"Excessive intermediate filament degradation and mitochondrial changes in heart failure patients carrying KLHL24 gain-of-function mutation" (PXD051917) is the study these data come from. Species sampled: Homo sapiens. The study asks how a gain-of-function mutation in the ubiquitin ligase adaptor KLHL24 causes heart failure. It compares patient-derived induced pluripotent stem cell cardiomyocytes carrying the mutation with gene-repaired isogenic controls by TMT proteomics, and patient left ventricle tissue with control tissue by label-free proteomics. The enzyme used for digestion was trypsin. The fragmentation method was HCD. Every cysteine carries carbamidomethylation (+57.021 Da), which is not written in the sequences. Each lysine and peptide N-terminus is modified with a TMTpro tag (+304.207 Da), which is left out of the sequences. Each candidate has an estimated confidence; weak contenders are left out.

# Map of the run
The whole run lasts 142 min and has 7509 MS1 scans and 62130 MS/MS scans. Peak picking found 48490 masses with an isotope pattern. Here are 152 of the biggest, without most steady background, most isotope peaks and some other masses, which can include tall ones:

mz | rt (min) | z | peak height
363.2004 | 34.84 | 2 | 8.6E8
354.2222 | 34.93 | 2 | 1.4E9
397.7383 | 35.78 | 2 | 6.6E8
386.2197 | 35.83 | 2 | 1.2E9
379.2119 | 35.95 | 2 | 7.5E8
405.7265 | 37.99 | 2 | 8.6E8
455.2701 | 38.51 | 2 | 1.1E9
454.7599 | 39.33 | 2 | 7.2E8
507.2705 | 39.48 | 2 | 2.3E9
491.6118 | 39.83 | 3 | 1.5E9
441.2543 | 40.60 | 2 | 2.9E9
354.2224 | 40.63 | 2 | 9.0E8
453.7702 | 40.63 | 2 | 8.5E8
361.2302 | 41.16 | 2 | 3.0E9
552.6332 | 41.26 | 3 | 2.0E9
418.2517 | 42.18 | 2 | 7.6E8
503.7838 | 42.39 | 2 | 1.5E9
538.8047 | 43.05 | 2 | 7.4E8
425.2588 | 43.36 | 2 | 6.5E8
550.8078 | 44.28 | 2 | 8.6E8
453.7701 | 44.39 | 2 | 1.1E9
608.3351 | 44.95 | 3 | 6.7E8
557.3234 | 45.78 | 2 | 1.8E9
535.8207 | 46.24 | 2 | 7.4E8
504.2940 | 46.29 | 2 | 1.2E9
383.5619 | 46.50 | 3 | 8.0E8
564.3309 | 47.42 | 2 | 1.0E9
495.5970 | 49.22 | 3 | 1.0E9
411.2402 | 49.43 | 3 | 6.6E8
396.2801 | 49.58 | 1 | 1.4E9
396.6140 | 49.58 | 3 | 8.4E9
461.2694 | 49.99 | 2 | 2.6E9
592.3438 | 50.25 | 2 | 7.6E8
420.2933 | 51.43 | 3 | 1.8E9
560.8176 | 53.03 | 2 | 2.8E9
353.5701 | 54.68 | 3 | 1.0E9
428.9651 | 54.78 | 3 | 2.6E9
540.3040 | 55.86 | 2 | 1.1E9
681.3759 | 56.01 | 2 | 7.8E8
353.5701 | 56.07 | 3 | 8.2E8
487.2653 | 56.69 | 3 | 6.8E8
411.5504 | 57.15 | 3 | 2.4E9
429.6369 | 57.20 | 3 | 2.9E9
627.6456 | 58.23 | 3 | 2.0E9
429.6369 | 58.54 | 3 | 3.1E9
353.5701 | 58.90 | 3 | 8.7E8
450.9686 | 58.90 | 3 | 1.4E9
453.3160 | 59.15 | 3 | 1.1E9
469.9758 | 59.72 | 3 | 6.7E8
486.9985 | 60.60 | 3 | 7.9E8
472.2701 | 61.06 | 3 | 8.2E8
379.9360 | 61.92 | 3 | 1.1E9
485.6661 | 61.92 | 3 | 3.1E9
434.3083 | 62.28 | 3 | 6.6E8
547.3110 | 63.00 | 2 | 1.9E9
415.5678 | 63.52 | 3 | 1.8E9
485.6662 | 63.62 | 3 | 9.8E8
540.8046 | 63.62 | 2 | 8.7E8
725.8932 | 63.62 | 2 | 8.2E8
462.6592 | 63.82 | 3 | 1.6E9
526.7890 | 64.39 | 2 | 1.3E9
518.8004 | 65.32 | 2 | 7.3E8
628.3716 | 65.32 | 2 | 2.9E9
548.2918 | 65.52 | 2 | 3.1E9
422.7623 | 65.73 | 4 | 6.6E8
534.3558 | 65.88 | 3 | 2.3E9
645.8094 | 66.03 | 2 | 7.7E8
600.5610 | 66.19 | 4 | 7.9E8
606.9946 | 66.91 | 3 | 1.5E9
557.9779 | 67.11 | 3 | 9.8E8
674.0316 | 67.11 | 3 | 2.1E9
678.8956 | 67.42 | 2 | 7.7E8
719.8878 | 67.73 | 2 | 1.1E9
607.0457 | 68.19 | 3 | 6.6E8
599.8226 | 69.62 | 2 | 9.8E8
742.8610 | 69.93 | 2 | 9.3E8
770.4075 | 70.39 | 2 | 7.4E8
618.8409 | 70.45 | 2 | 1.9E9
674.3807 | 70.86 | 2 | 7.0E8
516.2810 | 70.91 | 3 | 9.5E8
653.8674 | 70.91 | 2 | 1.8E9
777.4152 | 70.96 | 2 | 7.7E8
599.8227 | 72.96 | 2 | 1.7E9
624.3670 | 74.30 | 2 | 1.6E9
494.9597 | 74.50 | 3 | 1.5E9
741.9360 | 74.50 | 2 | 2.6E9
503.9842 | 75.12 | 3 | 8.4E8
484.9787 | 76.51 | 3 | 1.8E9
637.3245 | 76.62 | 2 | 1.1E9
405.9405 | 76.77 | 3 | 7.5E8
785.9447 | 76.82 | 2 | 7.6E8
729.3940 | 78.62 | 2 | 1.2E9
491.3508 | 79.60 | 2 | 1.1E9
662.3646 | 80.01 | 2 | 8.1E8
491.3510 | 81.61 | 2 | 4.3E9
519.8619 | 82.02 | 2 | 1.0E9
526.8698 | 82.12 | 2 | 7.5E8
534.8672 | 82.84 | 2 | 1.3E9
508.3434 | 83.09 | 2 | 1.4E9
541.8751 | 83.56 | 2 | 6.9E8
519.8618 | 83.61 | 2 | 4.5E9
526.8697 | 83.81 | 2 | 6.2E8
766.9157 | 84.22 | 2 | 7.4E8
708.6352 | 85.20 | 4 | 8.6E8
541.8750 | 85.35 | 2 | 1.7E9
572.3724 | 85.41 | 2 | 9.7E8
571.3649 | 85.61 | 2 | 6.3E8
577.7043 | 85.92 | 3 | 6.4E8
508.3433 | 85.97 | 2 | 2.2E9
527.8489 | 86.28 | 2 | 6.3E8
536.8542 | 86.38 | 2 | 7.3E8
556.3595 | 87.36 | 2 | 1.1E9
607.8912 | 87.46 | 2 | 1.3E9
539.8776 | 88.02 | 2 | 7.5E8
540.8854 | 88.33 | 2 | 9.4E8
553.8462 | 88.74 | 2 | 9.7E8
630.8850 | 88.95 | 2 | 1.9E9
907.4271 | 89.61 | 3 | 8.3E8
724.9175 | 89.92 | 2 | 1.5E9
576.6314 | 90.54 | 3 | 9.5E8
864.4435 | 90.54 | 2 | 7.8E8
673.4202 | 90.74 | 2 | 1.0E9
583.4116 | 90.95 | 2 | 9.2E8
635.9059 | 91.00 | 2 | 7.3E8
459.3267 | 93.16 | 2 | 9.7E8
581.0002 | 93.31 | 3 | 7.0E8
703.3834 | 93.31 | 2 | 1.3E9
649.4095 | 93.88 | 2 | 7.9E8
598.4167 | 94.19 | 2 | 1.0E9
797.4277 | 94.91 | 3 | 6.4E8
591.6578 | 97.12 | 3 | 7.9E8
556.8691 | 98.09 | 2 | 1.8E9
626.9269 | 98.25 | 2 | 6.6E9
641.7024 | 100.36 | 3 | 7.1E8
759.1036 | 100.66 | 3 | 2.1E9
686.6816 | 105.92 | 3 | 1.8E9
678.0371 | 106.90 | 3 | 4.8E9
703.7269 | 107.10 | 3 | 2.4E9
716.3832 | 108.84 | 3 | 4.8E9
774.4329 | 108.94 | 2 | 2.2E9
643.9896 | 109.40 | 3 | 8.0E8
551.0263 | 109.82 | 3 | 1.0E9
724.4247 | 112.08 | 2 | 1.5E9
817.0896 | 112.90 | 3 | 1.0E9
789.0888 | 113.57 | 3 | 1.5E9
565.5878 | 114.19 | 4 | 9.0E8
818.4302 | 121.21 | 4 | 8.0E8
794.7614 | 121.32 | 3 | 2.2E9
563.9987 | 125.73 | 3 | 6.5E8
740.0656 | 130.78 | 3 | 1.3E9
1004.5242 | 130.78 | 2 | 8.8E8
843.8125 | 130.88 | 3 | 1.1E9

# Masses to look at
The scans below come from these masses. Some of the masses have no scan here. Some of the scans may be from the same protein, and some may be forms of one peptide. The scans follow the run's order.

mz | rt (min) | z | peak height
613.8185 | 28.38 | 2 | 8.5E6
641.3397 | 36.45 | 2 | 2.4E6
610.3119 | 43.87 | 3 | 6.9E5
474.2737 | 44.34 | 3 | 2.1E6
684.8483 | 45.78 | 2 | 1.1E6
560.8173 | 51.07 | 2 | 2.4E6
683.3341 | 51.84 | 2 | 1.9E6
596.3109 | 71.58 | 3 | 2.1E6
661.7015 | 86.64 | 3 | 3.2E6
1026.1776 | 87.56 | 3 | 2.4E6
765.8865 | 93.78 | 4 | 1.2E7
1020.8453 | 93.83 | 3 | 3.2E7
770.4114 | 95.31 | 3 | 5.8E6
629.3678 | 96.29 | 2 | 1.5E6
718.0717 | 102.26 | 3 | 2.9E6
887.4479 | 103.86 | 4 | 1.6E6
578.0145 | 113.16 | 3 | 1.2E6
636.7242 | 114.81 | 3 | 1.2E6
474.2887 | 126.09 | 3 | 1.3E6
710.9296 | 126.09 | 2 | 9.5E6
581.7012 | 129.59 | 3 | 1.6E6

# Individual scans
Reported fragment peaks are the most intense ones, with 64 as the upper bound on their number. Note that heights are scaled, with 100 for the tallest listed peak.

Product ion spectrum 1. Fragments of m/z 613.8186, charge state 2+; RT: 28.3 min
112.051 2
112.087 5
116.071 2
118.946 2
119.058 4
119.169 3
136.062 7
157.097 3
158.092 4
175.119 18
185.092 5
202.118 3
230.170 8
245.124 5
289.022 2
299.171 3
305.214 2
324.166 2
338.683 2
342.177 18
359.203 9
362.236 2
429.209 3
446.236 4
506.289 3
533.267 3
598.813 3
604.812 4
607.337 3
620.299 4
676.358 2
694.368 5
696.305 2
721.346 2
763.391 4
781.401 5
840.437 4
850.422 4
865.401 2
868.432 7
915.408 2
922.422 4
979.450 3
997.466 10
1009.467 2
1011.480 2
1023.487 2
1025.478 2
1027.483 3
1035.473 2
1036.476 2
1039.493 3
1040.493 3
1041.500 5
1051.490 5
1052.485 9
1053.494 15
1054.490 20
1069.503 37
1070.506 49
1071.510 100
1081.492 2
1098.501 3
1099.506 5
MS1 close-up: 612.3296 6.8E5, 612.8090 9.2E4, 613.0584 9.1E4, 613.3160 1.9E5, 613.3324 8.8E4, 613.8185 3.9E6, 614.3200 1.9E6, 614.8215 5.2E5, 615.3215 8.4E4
Candidate: GGSTSSSPSR
Estimated confidence: 99%
What each peak is: {"y1": 175.119, "y3": 359.203, "y4": 446.236, "y5": 533.267, "y6": 620.299, "y7": 721.346, "y9": 865.401, "b1": 362.236, "b3": 506.289, "b4": 607.337, "b5": 694.368, "b6": 781.401, "b7": 868.432, "y1-NH3": 158.092, "y2-NH3": 245.124, "y3-NH3": 342.177, "y4-NH3": 429.209, "b5-H2O": 676.358, "b6-H2O": 763.391, "b7-H2O": 850.422, "a7": 840.437, "prec-H2O++": 604.812, "Imm-R-NH3": 112.087, "cleaved tag": 305.214}

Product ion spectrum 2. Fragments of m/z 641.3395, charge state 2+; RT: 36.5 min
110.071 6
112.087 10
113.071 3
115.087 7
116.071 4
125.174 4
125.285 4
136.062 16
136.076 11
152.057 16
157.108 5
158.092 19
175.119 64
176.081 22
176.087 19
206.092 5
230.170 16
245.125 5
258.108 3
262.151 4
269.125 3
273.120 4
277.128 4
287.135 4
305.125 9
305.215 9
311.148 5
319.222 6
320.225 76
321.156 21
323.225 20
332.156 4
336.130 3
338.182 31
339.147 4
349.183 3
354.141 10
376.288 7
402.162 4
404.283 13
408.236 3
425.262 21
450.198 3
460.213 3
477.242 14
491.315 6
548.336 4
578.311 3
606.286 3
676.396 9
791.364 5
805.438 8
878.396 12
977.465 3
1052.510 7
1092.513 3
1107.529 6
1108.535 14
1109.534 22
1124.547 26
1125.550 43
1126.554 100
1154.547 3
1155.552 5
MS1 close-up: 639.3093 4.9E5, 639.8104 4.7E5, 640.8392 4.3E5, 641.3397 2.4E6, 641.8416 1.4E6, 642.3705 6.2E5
Candidate: VSGQEQSSR
Estimated confidence: 99%
What each peak is: {"y1": 175.119, "y2": 262.151, "y3": 349.183, "y4": 477.242, "y5": 606.286, "y7": 791.364, "y8": 878.396, "b1": 404.283, "b2": 491.315, "b3": 548.336, "b4": 676.396, "b5": 805.438, "y1-H2O": 157.108, "y1-NH3": 158.092, "y2-NH3": 245.125, "y3-NH3": 332.156, "y4-NH3": 460.213, "a1": 376.288, "int. SGQ": 273.120, "int. SGQE": 402.162, "Imm-R-NH3": 112.087, "cleaved tag": 305.215}

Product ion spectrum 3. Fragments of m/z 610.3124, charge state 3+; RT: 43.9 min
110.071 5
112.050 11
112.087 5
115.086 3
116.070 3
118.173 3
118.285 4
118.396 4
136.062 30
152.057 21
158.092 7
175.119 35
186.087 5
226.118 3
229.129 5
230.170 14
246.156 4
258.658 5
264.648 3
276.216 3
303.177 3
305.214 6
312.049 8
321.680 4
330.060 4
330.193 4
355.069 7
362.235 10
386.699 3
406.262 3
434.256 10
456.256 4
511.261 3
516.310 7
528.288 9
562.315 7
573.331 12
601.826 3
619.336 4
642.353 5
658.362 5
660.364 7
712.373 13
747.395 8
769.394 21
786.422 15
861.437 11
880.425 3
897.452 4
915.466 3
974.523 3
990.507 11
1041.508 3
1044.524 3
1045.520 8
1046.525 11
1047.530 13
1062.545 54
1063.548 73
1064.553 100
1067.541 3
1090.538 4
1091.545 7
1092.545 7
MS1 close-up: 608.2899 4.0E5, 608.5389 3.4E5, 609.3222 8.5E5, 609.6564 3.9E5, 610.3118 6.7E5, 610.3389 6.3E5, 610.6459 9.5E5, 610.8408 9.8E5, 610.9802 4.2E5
Candidate: GPGGSQGSQGPSPQGAR
Estimated confidence: 99%
What each peak is: {"y1": 175.119, "y2": 246.156, "y3": 303.177, "y5": 528.288, "y5++": 264.648, "y7": 712.373, "y8": 769.394, "y9": 897.452, "y11": 1041.508, "b1": 362.235, "b3": 516.310, "b4": 573.331, "b5": 660.364, "y1-NH3": 158.092, "y2-NH3": 229.129, "y5-NH3": 511.261, "y9-NH3": 880.425, "b5-H2O": 642.353, "Imm-R-NH3": 112.087, "cleaved tag": 305.214}
Likely co-fragmented peptide: EQGQNLAR, 2+, precursor 610.34. Ions: b2 562.315, b3 619.336, y6 658.362, b4 747.395, y7 786.422, b5 861.437, b6 974.523

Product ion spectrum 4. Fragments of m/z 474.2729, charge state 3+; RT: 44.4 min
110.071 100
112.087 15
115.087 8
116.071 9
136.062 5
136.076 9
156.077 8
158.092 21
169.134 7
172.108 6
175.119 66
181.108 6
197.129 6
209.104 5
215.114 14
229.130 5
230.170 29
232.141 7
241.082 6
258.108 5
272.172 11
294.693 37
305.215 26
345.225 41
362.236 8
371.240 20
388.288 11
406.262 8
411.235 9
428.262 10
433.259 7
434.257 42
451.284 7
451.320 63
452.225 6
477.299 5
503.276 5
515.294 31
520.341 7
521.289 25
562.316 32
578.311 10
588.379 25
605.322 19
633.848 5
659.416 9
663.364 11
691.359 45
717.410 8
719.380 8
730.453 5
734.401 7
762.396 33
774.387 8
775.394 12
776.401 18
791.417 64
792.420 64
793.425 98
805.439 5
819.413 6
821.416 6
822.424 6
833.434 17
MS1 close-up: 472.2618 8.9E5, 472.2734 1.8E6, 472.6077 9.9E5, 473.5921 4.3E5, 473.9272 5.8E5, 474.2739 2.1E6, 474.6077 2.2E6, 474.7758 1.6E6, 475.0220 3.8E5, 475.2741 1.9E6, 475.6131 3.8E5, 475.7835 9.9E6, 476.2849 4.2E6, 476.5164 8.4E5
Candidate: EQEAAHK
Estimated confidence: 99%
What each peak is: {"y1": 451.320, "y2": 588.379, "y2++": 294.693, "y3": 659.416, "y4": 730.453, "b1": 434.257, "b2": 562.316, "b3": 691.359, "b4": 762.396, "b5": 833.434, "a1": 406.262, "a3": 663.364, "a4": 734.401, "a5": 805.439, "Imm-H": 110.071, "cleaved tag": 305.215}

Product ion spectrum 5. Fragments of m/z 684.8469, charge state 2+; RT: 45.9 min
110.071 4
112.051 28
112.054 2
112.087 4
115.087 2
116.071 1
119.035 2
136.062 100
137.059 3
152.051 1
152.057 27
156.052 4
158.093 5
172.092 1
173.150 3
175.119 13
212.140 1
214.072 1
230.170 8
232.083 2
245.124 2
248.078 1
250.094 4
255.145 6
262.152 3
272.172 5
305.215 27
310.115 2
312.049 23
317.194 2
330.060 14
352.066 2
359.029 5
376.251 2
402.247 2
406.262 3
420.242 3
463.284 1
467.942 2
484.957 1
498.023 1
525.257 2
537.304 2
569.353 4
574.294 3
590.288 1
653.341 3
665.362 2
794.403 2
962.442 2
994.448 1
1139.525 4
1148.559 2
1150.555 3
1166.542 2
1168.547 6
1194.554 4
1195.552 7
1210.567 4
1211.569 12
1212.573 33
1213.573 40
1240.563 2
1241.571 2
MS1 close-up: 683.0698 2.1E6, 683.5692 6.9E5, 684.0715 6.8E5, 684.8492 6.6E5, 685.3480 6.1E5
Candidate: ASVGCGSEAAR
Estimated confidence: 80%
Lower-ranked matches: TMQENSTPR selected as M+1 (5%)
What each peak is, assuming the first: {"y1": 175.119, "y3": 317.194, "y6": 590.288, "b1": 376.251, "b2": 463.284, "y1-NH3": 158.093, "Imm-R-NH3": 112.087, "cleaved tag": 305.215}

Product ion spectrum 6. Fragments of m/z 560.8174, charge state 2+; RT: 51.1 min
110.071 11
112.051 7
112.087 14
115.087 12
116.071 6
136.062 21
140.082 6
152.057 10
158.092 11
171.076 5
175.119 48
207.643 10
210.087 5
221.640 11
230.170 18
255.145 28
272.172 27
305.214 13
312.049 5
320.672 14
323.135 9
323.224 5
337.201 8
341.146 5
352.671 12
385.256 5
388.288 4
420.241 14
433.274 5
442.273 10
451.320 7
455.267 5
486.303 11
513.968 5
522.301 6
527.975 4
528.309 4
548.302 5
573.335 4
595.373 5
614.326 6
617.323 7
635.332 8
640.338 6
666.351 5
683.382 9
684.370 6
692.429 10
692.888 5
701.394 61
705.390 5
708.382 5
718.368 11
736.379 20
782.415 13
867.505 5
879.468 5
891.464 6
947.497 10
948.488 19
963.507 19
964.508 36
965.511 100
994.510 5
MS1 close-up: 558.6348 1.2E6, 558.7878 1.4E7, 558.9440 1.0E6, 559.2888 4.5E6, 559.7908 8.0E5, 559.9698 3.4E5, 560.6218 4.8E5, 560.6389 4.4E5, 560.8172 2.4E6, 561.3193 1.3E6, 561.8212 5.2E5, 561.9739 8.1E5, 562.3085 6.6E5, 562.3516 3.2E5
Candidate: DQSTIPR
Estimated confidence: 99%
What each peak is: {"y1": 175.119, "y2": 272.172, "y3": 385.256, "y4": 486.303, "y5": 573.335, "y6": 701.394, "b1": 420.241, "b2": 548.302, "b3": 635.332, "b4": 736.379, "y1-NH3": 158.092, "y2-NH3": 255.145, "y6-H2O": 683.382, "y6-NH3": 684.370, "b3-H2O": 617.323, "b4-H2O": 718.368, "a4": 708.382, "Imm-R-NH3": 112.087, "cleaved tag": 305.214}

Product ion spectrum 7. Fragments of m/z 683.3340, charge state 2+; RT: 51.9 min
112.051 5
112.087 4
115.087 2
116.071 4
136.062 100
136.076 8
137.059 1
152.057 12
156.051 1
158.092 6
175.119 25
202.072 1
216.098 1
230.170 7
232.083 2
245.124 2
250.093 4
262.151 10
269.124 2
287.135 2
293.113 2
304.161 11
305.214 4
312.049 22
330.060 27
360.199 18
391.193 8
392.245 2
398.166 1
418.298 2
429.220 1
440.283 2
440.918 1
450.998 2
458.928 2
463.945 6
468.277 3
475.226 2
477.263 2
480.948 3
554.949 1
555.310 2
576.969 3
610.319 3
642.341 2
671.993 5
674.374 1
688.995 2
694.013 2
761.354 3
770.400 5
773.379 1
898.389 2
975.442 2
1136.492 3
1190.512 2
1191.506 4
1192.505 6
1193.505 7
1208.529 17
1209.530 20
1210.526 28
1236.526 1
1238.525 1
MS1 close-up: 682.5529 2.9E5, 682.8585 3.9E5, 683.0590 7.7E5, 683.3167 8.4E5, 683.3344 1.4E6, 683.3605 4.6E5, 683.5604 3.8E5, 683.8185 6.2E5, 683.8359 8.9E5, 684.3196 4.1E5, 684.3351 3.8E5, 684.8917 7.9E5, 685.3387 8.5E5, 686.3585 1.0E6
Candidate: YSSQYEER
Estimated confidence: 99%
What each peak is: {"y1": 175.119, "y2": 304.161, "y7": 898.389, "b1": 468.277, "b2": 555.310, "b3": 642.341, "b4": 770.400, "y1-NH3": 158.092, "y2-NH3": 287.135, "a1": 440.283, "Imm-R-NH3": 112.087, "Imm-Y": 136.076, "cleaved tag": 305.214}

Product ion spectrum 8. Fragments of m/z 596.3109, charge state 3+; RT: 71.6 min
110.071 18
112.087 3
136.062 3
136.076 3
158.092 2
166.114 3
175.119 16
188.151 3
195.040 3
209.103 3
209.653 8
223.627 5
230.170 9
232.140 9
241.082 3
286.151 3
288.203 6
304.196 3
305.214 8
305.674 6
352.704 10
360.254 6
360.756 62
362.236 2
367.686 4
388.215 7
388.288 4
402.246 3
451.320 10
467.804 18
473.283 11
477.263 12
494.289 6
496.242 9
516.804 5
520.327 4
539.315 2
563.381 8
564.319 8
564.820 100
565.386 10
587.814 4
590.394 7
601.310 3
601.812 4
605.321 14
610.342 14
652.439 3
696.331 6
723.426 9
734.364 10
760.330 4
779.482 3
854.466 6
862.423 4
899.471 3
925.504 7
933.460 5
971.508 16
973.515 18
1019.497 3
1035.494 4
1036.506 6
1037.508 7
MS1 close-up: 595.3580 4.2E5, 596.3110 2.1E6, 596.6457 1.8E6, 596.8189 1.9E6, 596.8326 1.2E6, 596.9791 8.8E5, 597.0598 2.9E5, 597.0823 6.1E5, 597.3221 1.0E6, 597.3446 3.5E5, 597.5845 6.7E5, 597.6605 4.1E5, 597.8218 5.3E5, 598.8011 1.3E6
Candidate: GDQEQAMLHAVQR
Estimated confidence: 99%
What each peak is: {"y1": 175.119, "y3": 402.246, "y4": 473.283, "y5": 610.342, "y5++": 305.674, "y6": 723.426, "y7": 854.466, "y8": 925.504, "b1": 362.236, "b2": 477.263, "b3": 605.321, "b4": 734.364, "b5": 862.423, "b6": 933.460, "y1-NH3": 158.092, "y2-NH3": 286.151, "Imm-H": 110.071, "Imm-R-NH3": 112.087, "cleaved tag": 305.214}

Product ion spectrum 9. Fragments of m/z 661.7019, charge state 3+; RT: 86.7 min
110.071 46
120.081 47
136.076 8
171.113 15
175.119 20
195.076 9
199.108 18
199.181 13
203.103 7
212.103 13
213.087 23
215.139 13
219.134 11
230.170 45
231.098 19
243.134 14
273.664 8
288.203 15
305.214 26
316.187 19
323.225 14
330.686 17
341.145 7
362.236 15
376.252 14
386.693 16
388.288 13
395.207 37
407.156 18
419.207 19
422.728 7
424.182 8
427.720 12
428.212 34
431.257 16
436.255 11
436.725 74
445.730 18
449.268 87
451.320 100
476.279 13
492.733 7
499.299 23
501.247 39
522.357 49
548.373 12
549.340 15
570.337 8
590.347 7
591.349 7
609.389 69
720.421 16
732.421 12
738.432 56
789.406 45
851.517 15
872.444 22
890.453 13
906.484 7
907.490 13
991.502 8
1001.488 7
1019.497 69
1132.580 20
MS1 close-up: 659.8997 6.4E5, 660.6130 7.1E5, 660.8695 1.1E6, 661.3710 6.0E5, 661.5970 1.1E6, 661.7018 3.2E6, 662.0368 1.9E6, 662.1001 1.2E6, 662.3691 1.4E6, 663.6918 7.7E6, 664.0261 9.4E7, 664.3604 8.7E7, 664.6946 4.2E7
Candidate: GSPNETELIESAK
Estimated confidence: 99%
What each peak is: {"y1": 451.320, "y2": 522.357, "y3": 609.389, "y4": 738.432, "y5": 851.517, "b1": 362.236, "b2": 449.268, "b5": 789.406, "b6": 890.453, "b7": 1019.497, "b8": 1132.580, "y4-H2O": 720.421, "b2-H2O": 431.257, "b6-H2O": 872.444, "b7-H2O": 1001.488, "a7": 991.502, "int. ET-CO": 203.103, "int. PN": 212.103, "int. ET-H2O": 213.087, "int. EL-CO": 215.139, "int. ET": 231.098, "int. EL": 243.134, "int. PNE": 341.145, "cleaved tag": 305.214}

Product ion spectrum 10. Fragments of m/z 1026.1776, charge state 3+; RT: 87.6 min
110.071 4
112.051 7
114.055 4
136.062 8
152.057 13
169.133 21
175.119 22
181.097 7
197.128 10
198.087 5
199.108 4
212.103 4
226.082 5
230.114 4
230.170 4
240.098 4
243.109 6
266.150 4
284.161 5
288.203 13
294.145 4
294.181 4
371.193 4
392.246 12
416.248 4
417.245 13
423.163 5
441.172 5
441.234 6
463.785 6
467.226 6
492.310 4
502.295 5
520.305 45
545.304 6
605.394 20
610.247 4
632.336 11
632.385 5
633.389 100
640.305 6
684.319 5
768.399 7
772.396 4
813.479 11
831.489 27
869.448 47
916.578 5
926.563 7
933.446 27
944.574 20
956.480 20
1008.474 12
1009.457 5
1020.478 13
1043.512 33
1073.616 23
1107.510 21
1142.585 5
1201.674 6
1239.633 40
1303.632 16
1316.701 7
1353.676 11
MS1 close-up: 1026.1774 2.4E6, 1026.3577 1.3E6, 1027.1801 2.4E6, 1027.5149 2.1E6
Candidate: SQLPTLEQDGGTQNPVSSPGM[Oxidation]SQELR
Estimated confidence: 98%
What each peak is: {"y1": 175.119, "y2": 288.203, "y3": 417.245, "y4": 545.304, "y5": 632.336, "y8": 933.446, "y8++": 467.226, "y9": 1020.478, "y10": 1107.510, "y12": 1303.632, "b1": 392.246, "b2": 520.305, "b3": 633.389, "b5": 831.489, "b6": 944.574, "b7": 1073.616, "b8": 1201.674, "b9": 1316.701, "y7-CH4SO": 772.396, "y8-CH4SO": 869.448, "y9-CH4SO": 956.480, "y10-CH4SO": 1043.512, "y11-CH4SO": 1142.585, "y12-CH4SO": 1239.633, "y13-CH4SO": 1353.676, "b2-H2O": 502.295, "b5-H2O": 813.479, "b6-H2O": 926.563, "a2": 492.310, "a3": 605.394, "a6": 916.578, "int. PV-CO": 169.133, "int. PT-H2O": 181.097, "int. PV": 197.128, "int. PT": 199.108, "int. NP": 212.103, "int. TQ": 230.114, "int. QN": 243.109, "int. PVS-H2O": 266.150, "int. PVS": 284.161, "int. LEQ": 371.193, "int. PTLE": 441.234, "int. PTLEQD": 684.319}

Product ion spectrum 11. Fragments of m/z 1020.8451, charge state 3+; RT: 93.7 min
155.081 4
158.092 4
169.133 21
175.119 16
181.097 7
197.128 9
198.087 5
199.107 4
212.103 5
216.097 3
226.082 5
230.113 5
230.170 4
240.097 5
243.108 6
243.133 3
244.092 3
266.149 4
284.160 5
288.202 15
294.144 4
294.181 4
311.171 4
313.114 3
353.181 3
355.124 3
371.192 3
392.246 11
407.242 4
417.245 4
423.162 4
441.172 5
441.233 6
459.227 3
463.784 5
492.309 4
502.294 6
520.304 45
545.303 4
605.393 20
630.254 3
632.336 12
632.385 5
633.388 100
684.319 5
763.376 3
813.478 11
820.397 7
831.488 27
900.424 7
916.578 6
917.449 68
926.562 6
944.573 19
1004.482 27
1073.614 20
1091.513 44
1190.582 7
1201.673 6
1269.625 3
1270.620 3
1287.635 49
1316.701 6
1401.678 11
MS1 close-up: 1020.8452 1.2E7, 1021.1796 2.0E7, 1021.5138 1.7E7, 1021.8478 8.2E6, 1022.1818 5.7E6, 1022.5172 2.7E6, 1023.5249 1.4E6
Relative to scan 10, this peptide measures about 16.00 Da lighter. Shared peaks include that scan's b7, b8, b9, y1, y2, y3, y4 and y5. Moved by the same mass, divided by the ion's charge: that scan's y8 to 917.449, y8++ to 459.227, y9 to 1004.482, y10 to 1091.513, y12 to 1287.635.
Candidate: SQLPTLEQDGGTQNPVSSPGMSQELR
Estimated confidence: 99%
What each peak is: {"y1": 175.119, "y2": 288.202, "y3": 417.245, "y4": 545.303, "y5": 632.336, "y6": 763.376, "y7": 820.397, "y8": 917.449, "y8++": 459.227, "y9": 1004.482, "y10": 1091.513, "y11": 1190.582, "y12": 1287.635, "y13": 1401.678, "b1": 392.246, "b2": 520.304, "b3": 633.388, "b5": 831.488, "b6": 944.573, "b7": 1073.614, "b8": 1201.673, "b9": 1316.701, "y1-NH3": 158.092, "y8-NH3": 900.424, "y12-H2O": 1269.625, "b2-H2O": 502.294, "b5-H2O": 813.478, "b6-H2O": 926.562, "a2": 492.309, "a3": 605.393, "a6": 916.578, "int. PG": 155.081, "int. PV-CO": 169.133, "int. PT-H2O": 181.097, "int. PV": 197.128, "int. SQ-H2O": 198.087, "int. PT": 199.107, "int. NP": 212.103, "int. SQ": 216.097, "int. TQ": 230.113, "int. QN": 243.108, "int. LE": 243.133, "int. QD": 244.092, "int. PVS-H2O": 266.149, "int. PVS": 284.160, "int. NPV": 311.171, "int. LEQ-H2O": 353.181, "int. LEQ": 371.192, "int. PTLE": 441.233, "int. PGMSQE": 630.254, "int. PTLEQD": 684.319, "y12-H2O iso1": 1270.620}

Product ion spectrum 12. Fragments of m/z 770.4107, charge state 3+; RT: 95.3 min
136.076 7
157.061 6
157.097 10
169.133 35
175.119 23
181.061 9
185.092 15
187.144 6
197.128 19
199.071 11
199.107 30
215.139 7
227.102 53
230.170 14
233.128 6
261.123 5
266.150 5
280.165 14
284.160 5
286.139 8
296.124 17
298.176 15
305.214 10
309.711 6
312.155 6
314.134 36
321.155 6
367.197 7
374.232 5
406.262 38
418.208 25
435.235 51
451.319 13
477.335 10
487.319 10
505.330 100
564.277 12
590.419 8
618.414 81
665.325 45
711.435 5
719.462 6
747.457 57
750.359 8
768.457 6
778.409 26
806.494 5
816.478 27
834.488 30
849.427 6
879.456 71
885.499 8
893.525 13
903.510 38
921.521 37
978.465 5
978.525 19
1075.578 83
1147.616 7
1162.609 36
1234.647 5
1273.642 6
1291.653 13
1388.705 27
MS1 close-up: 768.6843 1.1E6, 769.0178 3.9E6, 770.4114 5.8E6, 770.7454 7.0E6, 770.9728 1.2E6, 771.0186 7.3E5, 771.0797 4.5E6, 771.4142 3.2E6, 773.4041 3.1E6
Candidate: TVIESSPESPVTITEPYR
Estimated confidence: 99%
What each peak is: {"y1": 175.119, "y3": 435.235, "y4": 564.277, "y5": 665.325, "y6": 778.409, "y7": 879.456, "y8": 978.525, "y9": 1075.578, "y10": 1162.609, "y11": 1291.653, "y12": 1388.705, "b1": 406.262, "b2": 505.330, "b3": 618.414, "b4": 747.457, "b5": 834.488, "b6": 921.521, "b8": 1147.616, "b9": 1234.647, "y2-NH3": 321.155, "y3-NH3": 418.208, "y11-H2O": 1273.642, "b2-H2O": 487.319, "b5-H2O": 816.478, "b6-H2O": 903.510, "a2": 477.335, "a3": 590.419, "a4": 719.462, "a5": 806.494, "a6": 893.525, "int. SP-CO": 157.097, "int. PV-CO": 169.133, "int. SP": 185.092, "int. TI-CO": 187.144, "int. PV": 197.128, "int. PE-CO": 199.107, "int. TI": 215.139, "int. PE": 227.102, "int. PY-CO": 233.128, "int. PY": 261.123, "int. SPV-H2O": 266.150, "int. PVT-H2O": 280.165, "int. SPV": 284.160, "int. SPE-H2O": 296.124, "int. PVT": 298.176, "int. SPE": 314.134, "Imm-Y": 136.076, "cleaved tag": 305.214}

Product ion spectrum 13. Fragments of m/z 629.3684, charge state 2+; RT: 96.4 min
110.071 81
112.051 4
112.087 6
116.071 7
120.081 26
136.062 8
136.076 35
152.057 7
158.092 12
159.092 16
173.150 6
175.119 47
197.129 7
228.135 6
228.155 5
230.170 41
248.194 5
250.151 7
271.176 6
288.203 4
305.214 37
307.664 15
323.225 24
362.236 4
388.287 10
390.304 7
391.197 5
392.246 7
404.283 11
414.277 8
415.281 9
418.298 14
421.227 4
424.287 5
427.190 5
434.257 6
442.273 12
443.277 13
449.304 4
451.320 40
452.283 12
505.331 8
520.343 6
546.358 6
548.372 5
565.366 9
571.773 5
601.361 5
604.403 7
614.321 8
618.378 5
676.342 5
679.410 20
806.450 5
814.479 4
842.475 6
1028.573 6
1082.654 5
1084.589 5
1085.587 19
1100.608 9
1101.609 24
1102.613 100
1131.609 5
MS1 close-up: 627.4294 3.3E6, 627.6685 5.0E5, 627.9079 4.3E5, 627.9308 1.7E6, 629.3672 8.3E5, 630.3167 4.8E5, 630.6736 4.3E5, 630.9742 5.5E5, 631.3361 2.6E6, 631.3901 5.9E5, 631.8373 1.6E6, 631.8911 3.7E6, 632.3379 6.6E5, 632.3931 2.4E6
Candidate: FLNYQLR
Estimated confidence: 99%
What each peak is: {"y1": 175.119, "y2": 288.203, "y6": 806.450, "b1": 452.283, "b2": 565.366, "b3": 679.410, "b4": 842.475, "y1-NH3": 158.092, "y2-NH3": 271.176, "y5-NH3": 676.342, "a1": 424.287, "a4": 814.479, "int. LNY": 391.197, "Imm-R-NH3": 112.087, "Imm-F": 120.081, "Imm-Y": 136.076, "cleaved tag": 305.214}

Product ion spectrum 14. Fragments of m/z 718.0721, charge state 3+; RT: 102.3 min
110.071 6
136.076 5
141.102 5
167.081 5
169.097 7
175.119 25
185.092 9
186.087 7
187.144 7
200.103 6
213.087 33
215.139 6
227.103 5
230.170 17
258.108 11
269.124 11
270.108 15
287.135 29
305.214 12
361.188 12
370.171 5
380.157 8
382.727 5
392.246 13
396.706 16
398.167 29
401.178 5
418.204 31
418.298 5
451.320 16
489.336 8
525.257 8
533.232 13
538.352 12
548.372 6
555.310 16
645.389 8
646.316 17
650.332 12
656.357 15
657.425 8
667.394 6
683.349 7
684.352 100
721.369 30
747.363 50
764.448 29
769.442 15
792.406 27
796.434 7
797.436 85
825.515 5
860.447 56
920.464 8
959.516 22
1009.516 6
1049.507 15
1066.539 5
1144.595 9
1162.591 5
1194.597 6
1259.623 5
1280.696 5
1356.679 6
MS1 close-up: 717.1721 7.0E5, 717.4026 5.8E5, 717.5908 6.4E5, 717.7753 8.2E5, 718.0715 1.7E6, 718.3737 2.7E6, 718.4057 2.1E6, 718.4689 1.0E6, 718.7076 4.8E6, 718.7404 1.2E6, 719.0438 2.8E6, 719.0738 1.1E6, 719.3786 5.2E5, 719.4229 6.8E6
Candidate: TEDAAQELLLPESK
Estimated confidence: 99%
What each peak is: {"y1": 451.320, "y2": 538.352, "y3": 667.394, "y4": 764.448, "y4++": 382.727, "b3": 650.332, "b4": 721.369, "b5": 792.406, "b6": 920.464, "b7": 1049.507, "b8": 1162.591, "cleaved tag": 305.214}

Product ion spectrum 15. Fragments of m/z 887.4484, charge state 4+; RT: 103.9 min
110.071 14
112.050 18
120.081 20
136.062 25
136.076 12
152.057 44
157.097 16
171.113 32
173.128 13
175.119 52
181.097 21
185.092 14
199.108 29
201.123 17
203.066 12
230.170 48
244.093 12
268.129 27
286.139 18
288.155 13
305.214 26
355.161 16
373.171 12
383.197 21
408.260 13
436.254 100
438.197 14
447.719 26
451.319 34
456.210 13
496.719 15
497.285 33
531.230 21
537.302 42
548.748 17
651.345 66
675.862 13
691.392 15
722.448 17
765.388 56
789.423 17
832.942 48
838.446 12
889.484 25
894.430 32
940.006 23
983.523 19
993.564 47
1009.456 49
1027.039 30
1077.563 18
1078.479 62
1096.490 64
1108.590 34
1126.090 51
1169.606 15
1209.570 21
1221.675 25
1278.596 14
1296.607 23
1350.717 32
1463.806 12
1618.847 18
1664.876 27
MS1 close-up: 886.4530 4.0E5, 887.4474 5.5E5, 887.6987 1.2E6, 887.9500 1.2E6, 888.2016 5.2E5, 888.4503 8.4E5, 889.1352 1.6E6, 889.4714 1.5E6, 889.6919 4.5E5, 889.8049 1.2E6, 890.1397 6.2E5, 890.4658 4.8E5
Candidate: MTNNEDSLSPTSSTLSNLELDAAEKDR
Estimated confidence: 99%
What each peak is: {"y1": 175.119, "y3": 722.448, "y6": 993.564, "y6++": 497.285, "y7": 1108.590, "y8": 1221.675, "y9": 1350.717, "y9++": 675.862, "y10": 1463.806, "y11++": 789.423, "y12": 1664.876, "y12++": 832.942, "y13++": 889.484, "y14++": 940.006, "y15++": 983.523, "y16++": 1027.039, "y17++": 1077.563, "y18++": 1126.090, "y19++": 1169.606, "b1": 436.254, "b2": 537.302, "b3": 651.345, "b4": 765.388, "b5": 894.430, "b6": 1009.456, "b7": 1096.490, "b8": 1209.570, "b9": 1296.607, "b7-H2O": 1078.479, "b9-H2O": 1278.596, "a1": 408.260, "int. SP-CO": 157.097, "int. PT-CO": 171.113, "int. SL-CO": 173.128, "int. PT-H2O": 181.097, "int. SP": 185.092, "int. PT": 199.108, "int. SL": 201.123, "int. DS": 203.066, "int. NE": 244.093, "int. SPT-H2O": 268.129, "int. SPT": 286.139, "int. SLS": 288.155, "int. SPTS": 373.171, "cleaved tag": 305.214}

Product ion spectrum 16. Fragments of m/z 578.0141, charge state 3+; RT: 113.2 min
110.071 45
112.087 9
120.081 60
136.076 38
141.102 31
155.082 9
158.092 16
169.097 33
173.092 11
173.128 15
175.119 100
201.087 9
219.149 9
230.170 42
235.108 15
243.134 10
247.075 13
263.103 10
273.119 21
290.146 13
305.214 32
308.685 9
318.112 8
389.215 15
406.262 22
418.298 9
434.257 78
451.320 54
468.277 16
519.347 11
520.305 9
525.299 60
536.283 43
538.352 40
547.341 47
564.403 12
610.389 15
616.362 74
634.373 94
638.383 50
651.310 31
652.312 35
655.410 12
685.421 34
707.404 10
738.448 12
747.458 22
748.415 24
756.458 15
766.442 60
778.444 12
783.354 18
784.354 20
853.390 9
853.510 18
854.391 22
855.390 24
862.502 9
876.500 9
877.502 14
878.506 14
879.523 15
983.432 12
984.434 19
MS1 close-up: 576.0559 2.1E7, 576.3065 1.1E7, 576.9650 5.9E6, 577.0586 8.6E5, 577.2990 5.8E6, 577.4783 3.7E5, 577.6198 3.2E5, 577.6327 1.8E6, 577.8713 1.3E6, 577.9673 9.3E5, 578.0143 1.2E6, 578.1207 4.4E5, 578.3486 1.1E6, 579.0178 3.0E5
Candidate: YGLQLPAFSK
Estimated confidence: 99%
What each peak is: {"y1": 451.320, "y2": 538.352, "y3": 685.421, "y4": 756.458, "y5": 853.510, "b1": 468.277, "b2": 525.299, "b3": 638.383, "b4": 766.442, "b5": 879.523, "y4-H2O": 738.448, "b5-NH3": 862.502, "a3": 610.389, "Imm-F": 120.081, "Imm-Y": 136.076, "cleaved tag": 305.214}
Likely co-fragmented peptide: EISIEAMDFVDR, 3+, precursor 576.97. Ions: y1 175.119, y2 290.146, y3 389.215, y4 536.283, b2 547.341, b3 634.373, y5 651.310, b4 747.458, y7 853.390, b5 876.500

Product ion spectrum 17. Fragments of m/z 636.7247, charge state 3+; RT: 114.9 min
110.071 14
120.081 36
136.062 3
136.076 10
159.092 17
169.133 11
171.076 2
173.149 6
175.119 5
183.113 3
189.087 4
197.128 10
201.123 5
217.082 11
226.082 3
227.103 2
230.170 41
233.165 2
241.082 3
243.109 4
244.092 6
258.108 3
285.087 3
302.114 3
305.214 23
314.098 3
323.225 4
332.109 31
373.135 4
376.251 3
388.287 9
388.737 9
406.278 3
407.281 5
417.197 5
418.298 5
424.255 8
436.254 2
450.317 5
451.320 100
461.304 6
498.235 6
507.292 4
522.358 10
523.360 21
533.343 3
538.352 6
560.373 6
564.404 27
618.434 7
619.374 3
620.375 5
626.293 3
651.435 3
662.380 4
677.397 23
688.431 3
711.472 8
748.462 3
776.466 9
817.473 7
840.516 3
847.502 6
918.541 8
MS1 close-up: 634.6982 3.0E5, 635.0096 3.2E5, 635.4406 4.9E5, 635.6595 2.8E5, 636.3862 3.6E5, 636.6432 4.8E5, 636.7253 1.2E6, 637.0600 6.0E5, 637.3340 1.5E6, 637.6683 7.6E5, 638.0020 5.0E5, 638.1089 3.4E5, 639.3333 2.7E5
Candidate: MALGVAAINQAIK
Estimated confidence: 99%
What each peak is: {"y1": 451.320, "y2": 564.404, "b1": 436.254, "b2": 507.292, "b3": 620.375, "b4": 677.397, "b5": 776.466, "b6": 847.502, "b7": 918.541, "cleaved tag": 305.214}

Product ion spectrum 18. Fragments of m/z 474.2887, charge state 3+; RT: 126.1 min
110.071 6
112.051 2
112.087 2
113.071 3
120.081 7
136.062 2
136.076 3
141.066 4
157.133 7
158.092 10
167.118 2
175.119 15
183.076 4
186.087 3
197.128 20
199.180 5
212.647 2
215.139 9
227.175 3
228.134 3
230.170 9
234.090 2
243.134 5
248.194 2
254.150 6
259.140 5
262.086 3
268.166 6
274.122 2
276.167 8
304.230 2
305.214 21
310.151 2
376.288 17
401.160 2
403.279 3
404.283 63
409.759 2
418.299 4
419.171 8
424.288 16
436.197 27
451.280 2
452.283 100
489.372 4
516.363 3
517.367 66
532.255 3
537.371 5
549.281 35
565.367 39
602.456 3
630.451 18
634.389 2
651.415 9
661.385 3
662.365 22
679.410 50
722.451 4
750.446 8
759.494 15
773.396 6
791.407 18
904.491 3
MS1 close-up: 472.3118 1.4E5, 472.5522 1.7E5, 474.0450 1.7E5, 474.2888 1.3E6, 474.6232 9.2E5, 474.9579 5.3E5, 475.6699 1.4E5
Candidate: VLIEILCTR
Estimated confidence: 99%
What each peak is: {"y1": 175.119, "y2": 276.167, "y3": 436.197, "y4": 549.281, "y5": 662.365, "y6": 791.407, "y7": 904.491, "b1": 404.283, "b2": 517.367, "b3": 630.451, "b4": 759.494, "y1-NH3": 158.092, "y2-NH3": 259.140, "y3-NH3": 419.171, "y4-NH3": 532.255, "y6-H2O": 773.396, "a1": 376.288, "a2": 489.372, "a3": 602.456, "int. LI-CO": 199.180, "int. IE-CO": 215.139, "int. LI": 227.175, "int. CT-CO": 234.090, "int. IE": 243.134, "int. CT": 262.086, "int. LC": 274.122, "Imm-R-NH3": 112.087, "cleaved tag": 305.214}

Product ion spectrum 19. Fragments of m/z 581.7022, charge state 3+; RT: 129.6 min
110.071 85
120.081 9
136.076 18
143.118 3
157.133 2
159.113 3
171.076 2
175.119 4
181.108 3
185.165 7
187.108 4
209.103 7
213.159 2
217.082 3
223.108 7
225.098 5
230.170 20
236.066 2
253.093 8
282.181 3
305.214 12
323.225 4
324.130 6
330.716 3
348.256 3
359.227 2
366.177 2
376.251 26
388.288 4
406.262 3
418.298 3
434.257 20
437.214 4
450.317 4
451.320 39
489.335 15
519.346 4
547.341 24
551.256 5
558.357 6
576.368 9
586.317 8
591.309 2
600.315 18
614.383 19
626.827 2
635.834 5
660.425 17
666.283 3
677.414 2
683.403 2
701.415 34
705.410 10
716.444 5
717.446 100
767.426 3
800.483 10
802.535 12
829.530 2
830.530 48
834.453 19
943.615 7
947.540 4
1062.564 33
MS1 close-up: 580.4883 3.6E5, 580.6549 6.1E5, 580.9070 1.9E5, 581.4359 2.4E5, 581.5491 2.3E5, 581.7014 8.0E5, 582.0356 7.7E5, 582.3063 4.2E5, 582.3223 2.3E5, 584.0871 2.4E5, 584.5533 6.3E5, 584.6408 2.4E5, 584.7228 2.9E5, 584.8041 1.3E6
Candidate: ELLGILVSYK
Estimated confidence: 50%
Lower-ranked matches: EILGIIVSYK (50%)
What each peak is, assuming the first: {"y1": 451.320, "y2": 614.383, "y3": 701.415, "y4": 800.483, "b1": 434.257, "b2": 547.341, "b3": 660.425, "b4": 717.446, "b5": 830.530, "b6": 943.615, "y3-H2O": 683.403, "a1": 406.262, "a2": 519.346, "a5": 802.535, "int. VS-CO": 159.113, "int. LV-CO": 185.165, "int. VS": 187.108, "int. LV": 213.159, "Imm-Y": 136.076, "cleaved tag": 305.214}

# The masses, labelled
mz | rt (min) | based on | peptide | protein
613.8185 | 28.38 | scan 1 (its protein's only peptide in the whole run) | GGSTSSSPSR | LBR (rests on one peptide)
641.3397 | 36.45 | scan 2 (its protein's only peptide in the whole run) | VSGQEQSSR | ANGEL2 (rests on one peptide)
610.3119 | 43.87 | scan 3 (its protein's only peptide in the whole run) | GPGGSQGSQGPSPQGAR | NSMCE3 (rests on one peptide)
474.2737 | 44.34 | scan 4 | EQEAAHK | IQGAP3
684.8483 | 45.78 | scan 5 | ASVGCGSEAAR (uncertain) | RNF213, if the peptide is right
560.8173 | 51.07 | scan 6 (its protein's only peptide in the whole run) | DQSTIPR | SMG1 (rests on one peptide)
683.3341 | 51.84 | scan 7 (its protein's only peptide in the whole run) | YSSQYEER | CUX1 (rests on one peptide)
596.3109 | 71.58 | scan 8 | GDQEQAMLHAVQR | IQGAP3
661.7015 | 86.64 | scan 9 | GSPNETELIESAK | RNF213
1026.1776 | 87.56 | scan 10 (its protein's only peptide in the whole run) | SQLPTLEQDGGTQNPVSSPGM[Oxidation]SQELR | YAP1 (rests on one peptide)
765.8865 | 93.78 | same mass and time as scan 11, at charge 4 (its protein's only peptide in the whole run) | SQLPTLEQDGGTQNPVSSPGMSQELR | YAP1 (rests on one peptide)
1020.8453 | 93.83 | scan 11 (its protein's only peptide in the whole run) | SQLPTLEQDGGTQNPVSSPGMSQELR | YAP1 (rests on one peptide)
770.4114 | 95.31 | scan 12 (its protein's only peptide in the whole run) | TVIESSPESPVTITEPYR | GEMIN5 (rests on one peptide)
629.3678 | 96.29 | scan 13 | FLNYQLR | RNF213
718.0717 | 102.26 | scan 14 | TEDAAQELLLPESK | RNF213
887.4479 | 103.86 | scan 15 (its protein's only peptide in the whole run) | MTNNEDSLSPTSSTLSNLELDAAEKDR | MRTFB (rests on one peptide)
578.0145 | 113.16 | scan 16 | YGLQLPAFSK | IQGAP3
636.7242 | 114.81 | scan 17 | MALGVAAINQAIK | IQGAP3
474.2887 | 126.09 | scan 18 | VLIEILCTR | ANXA7
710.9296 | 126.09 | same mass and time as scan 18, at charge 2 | VLIEILCTR | ANXA7
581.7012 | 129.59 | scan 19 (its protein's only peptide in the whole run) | ELLGILVSYK (I or L uncertain) | ARR3 (or a close relative) (rests on one peptide)

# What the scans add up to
- Scans 4, 8, 16 and 17: 4 peptides of Ras GTPase-activating-like protein IQGAP3 (IQGAP3, Q86VI3). These scans cover residues 182-191, 371-383, 609-621 and 1396-1402 of its 1631 residues.
- Scans 9, 13 and 14: 3 peptides of E3 ubiquitin-protein ligase RNF213 (RNF213, Q63HN8). These scans cover residues 234-247, 2221-2227 and 2903-2915 of its 5207 residues. Scan 5 may belong here too.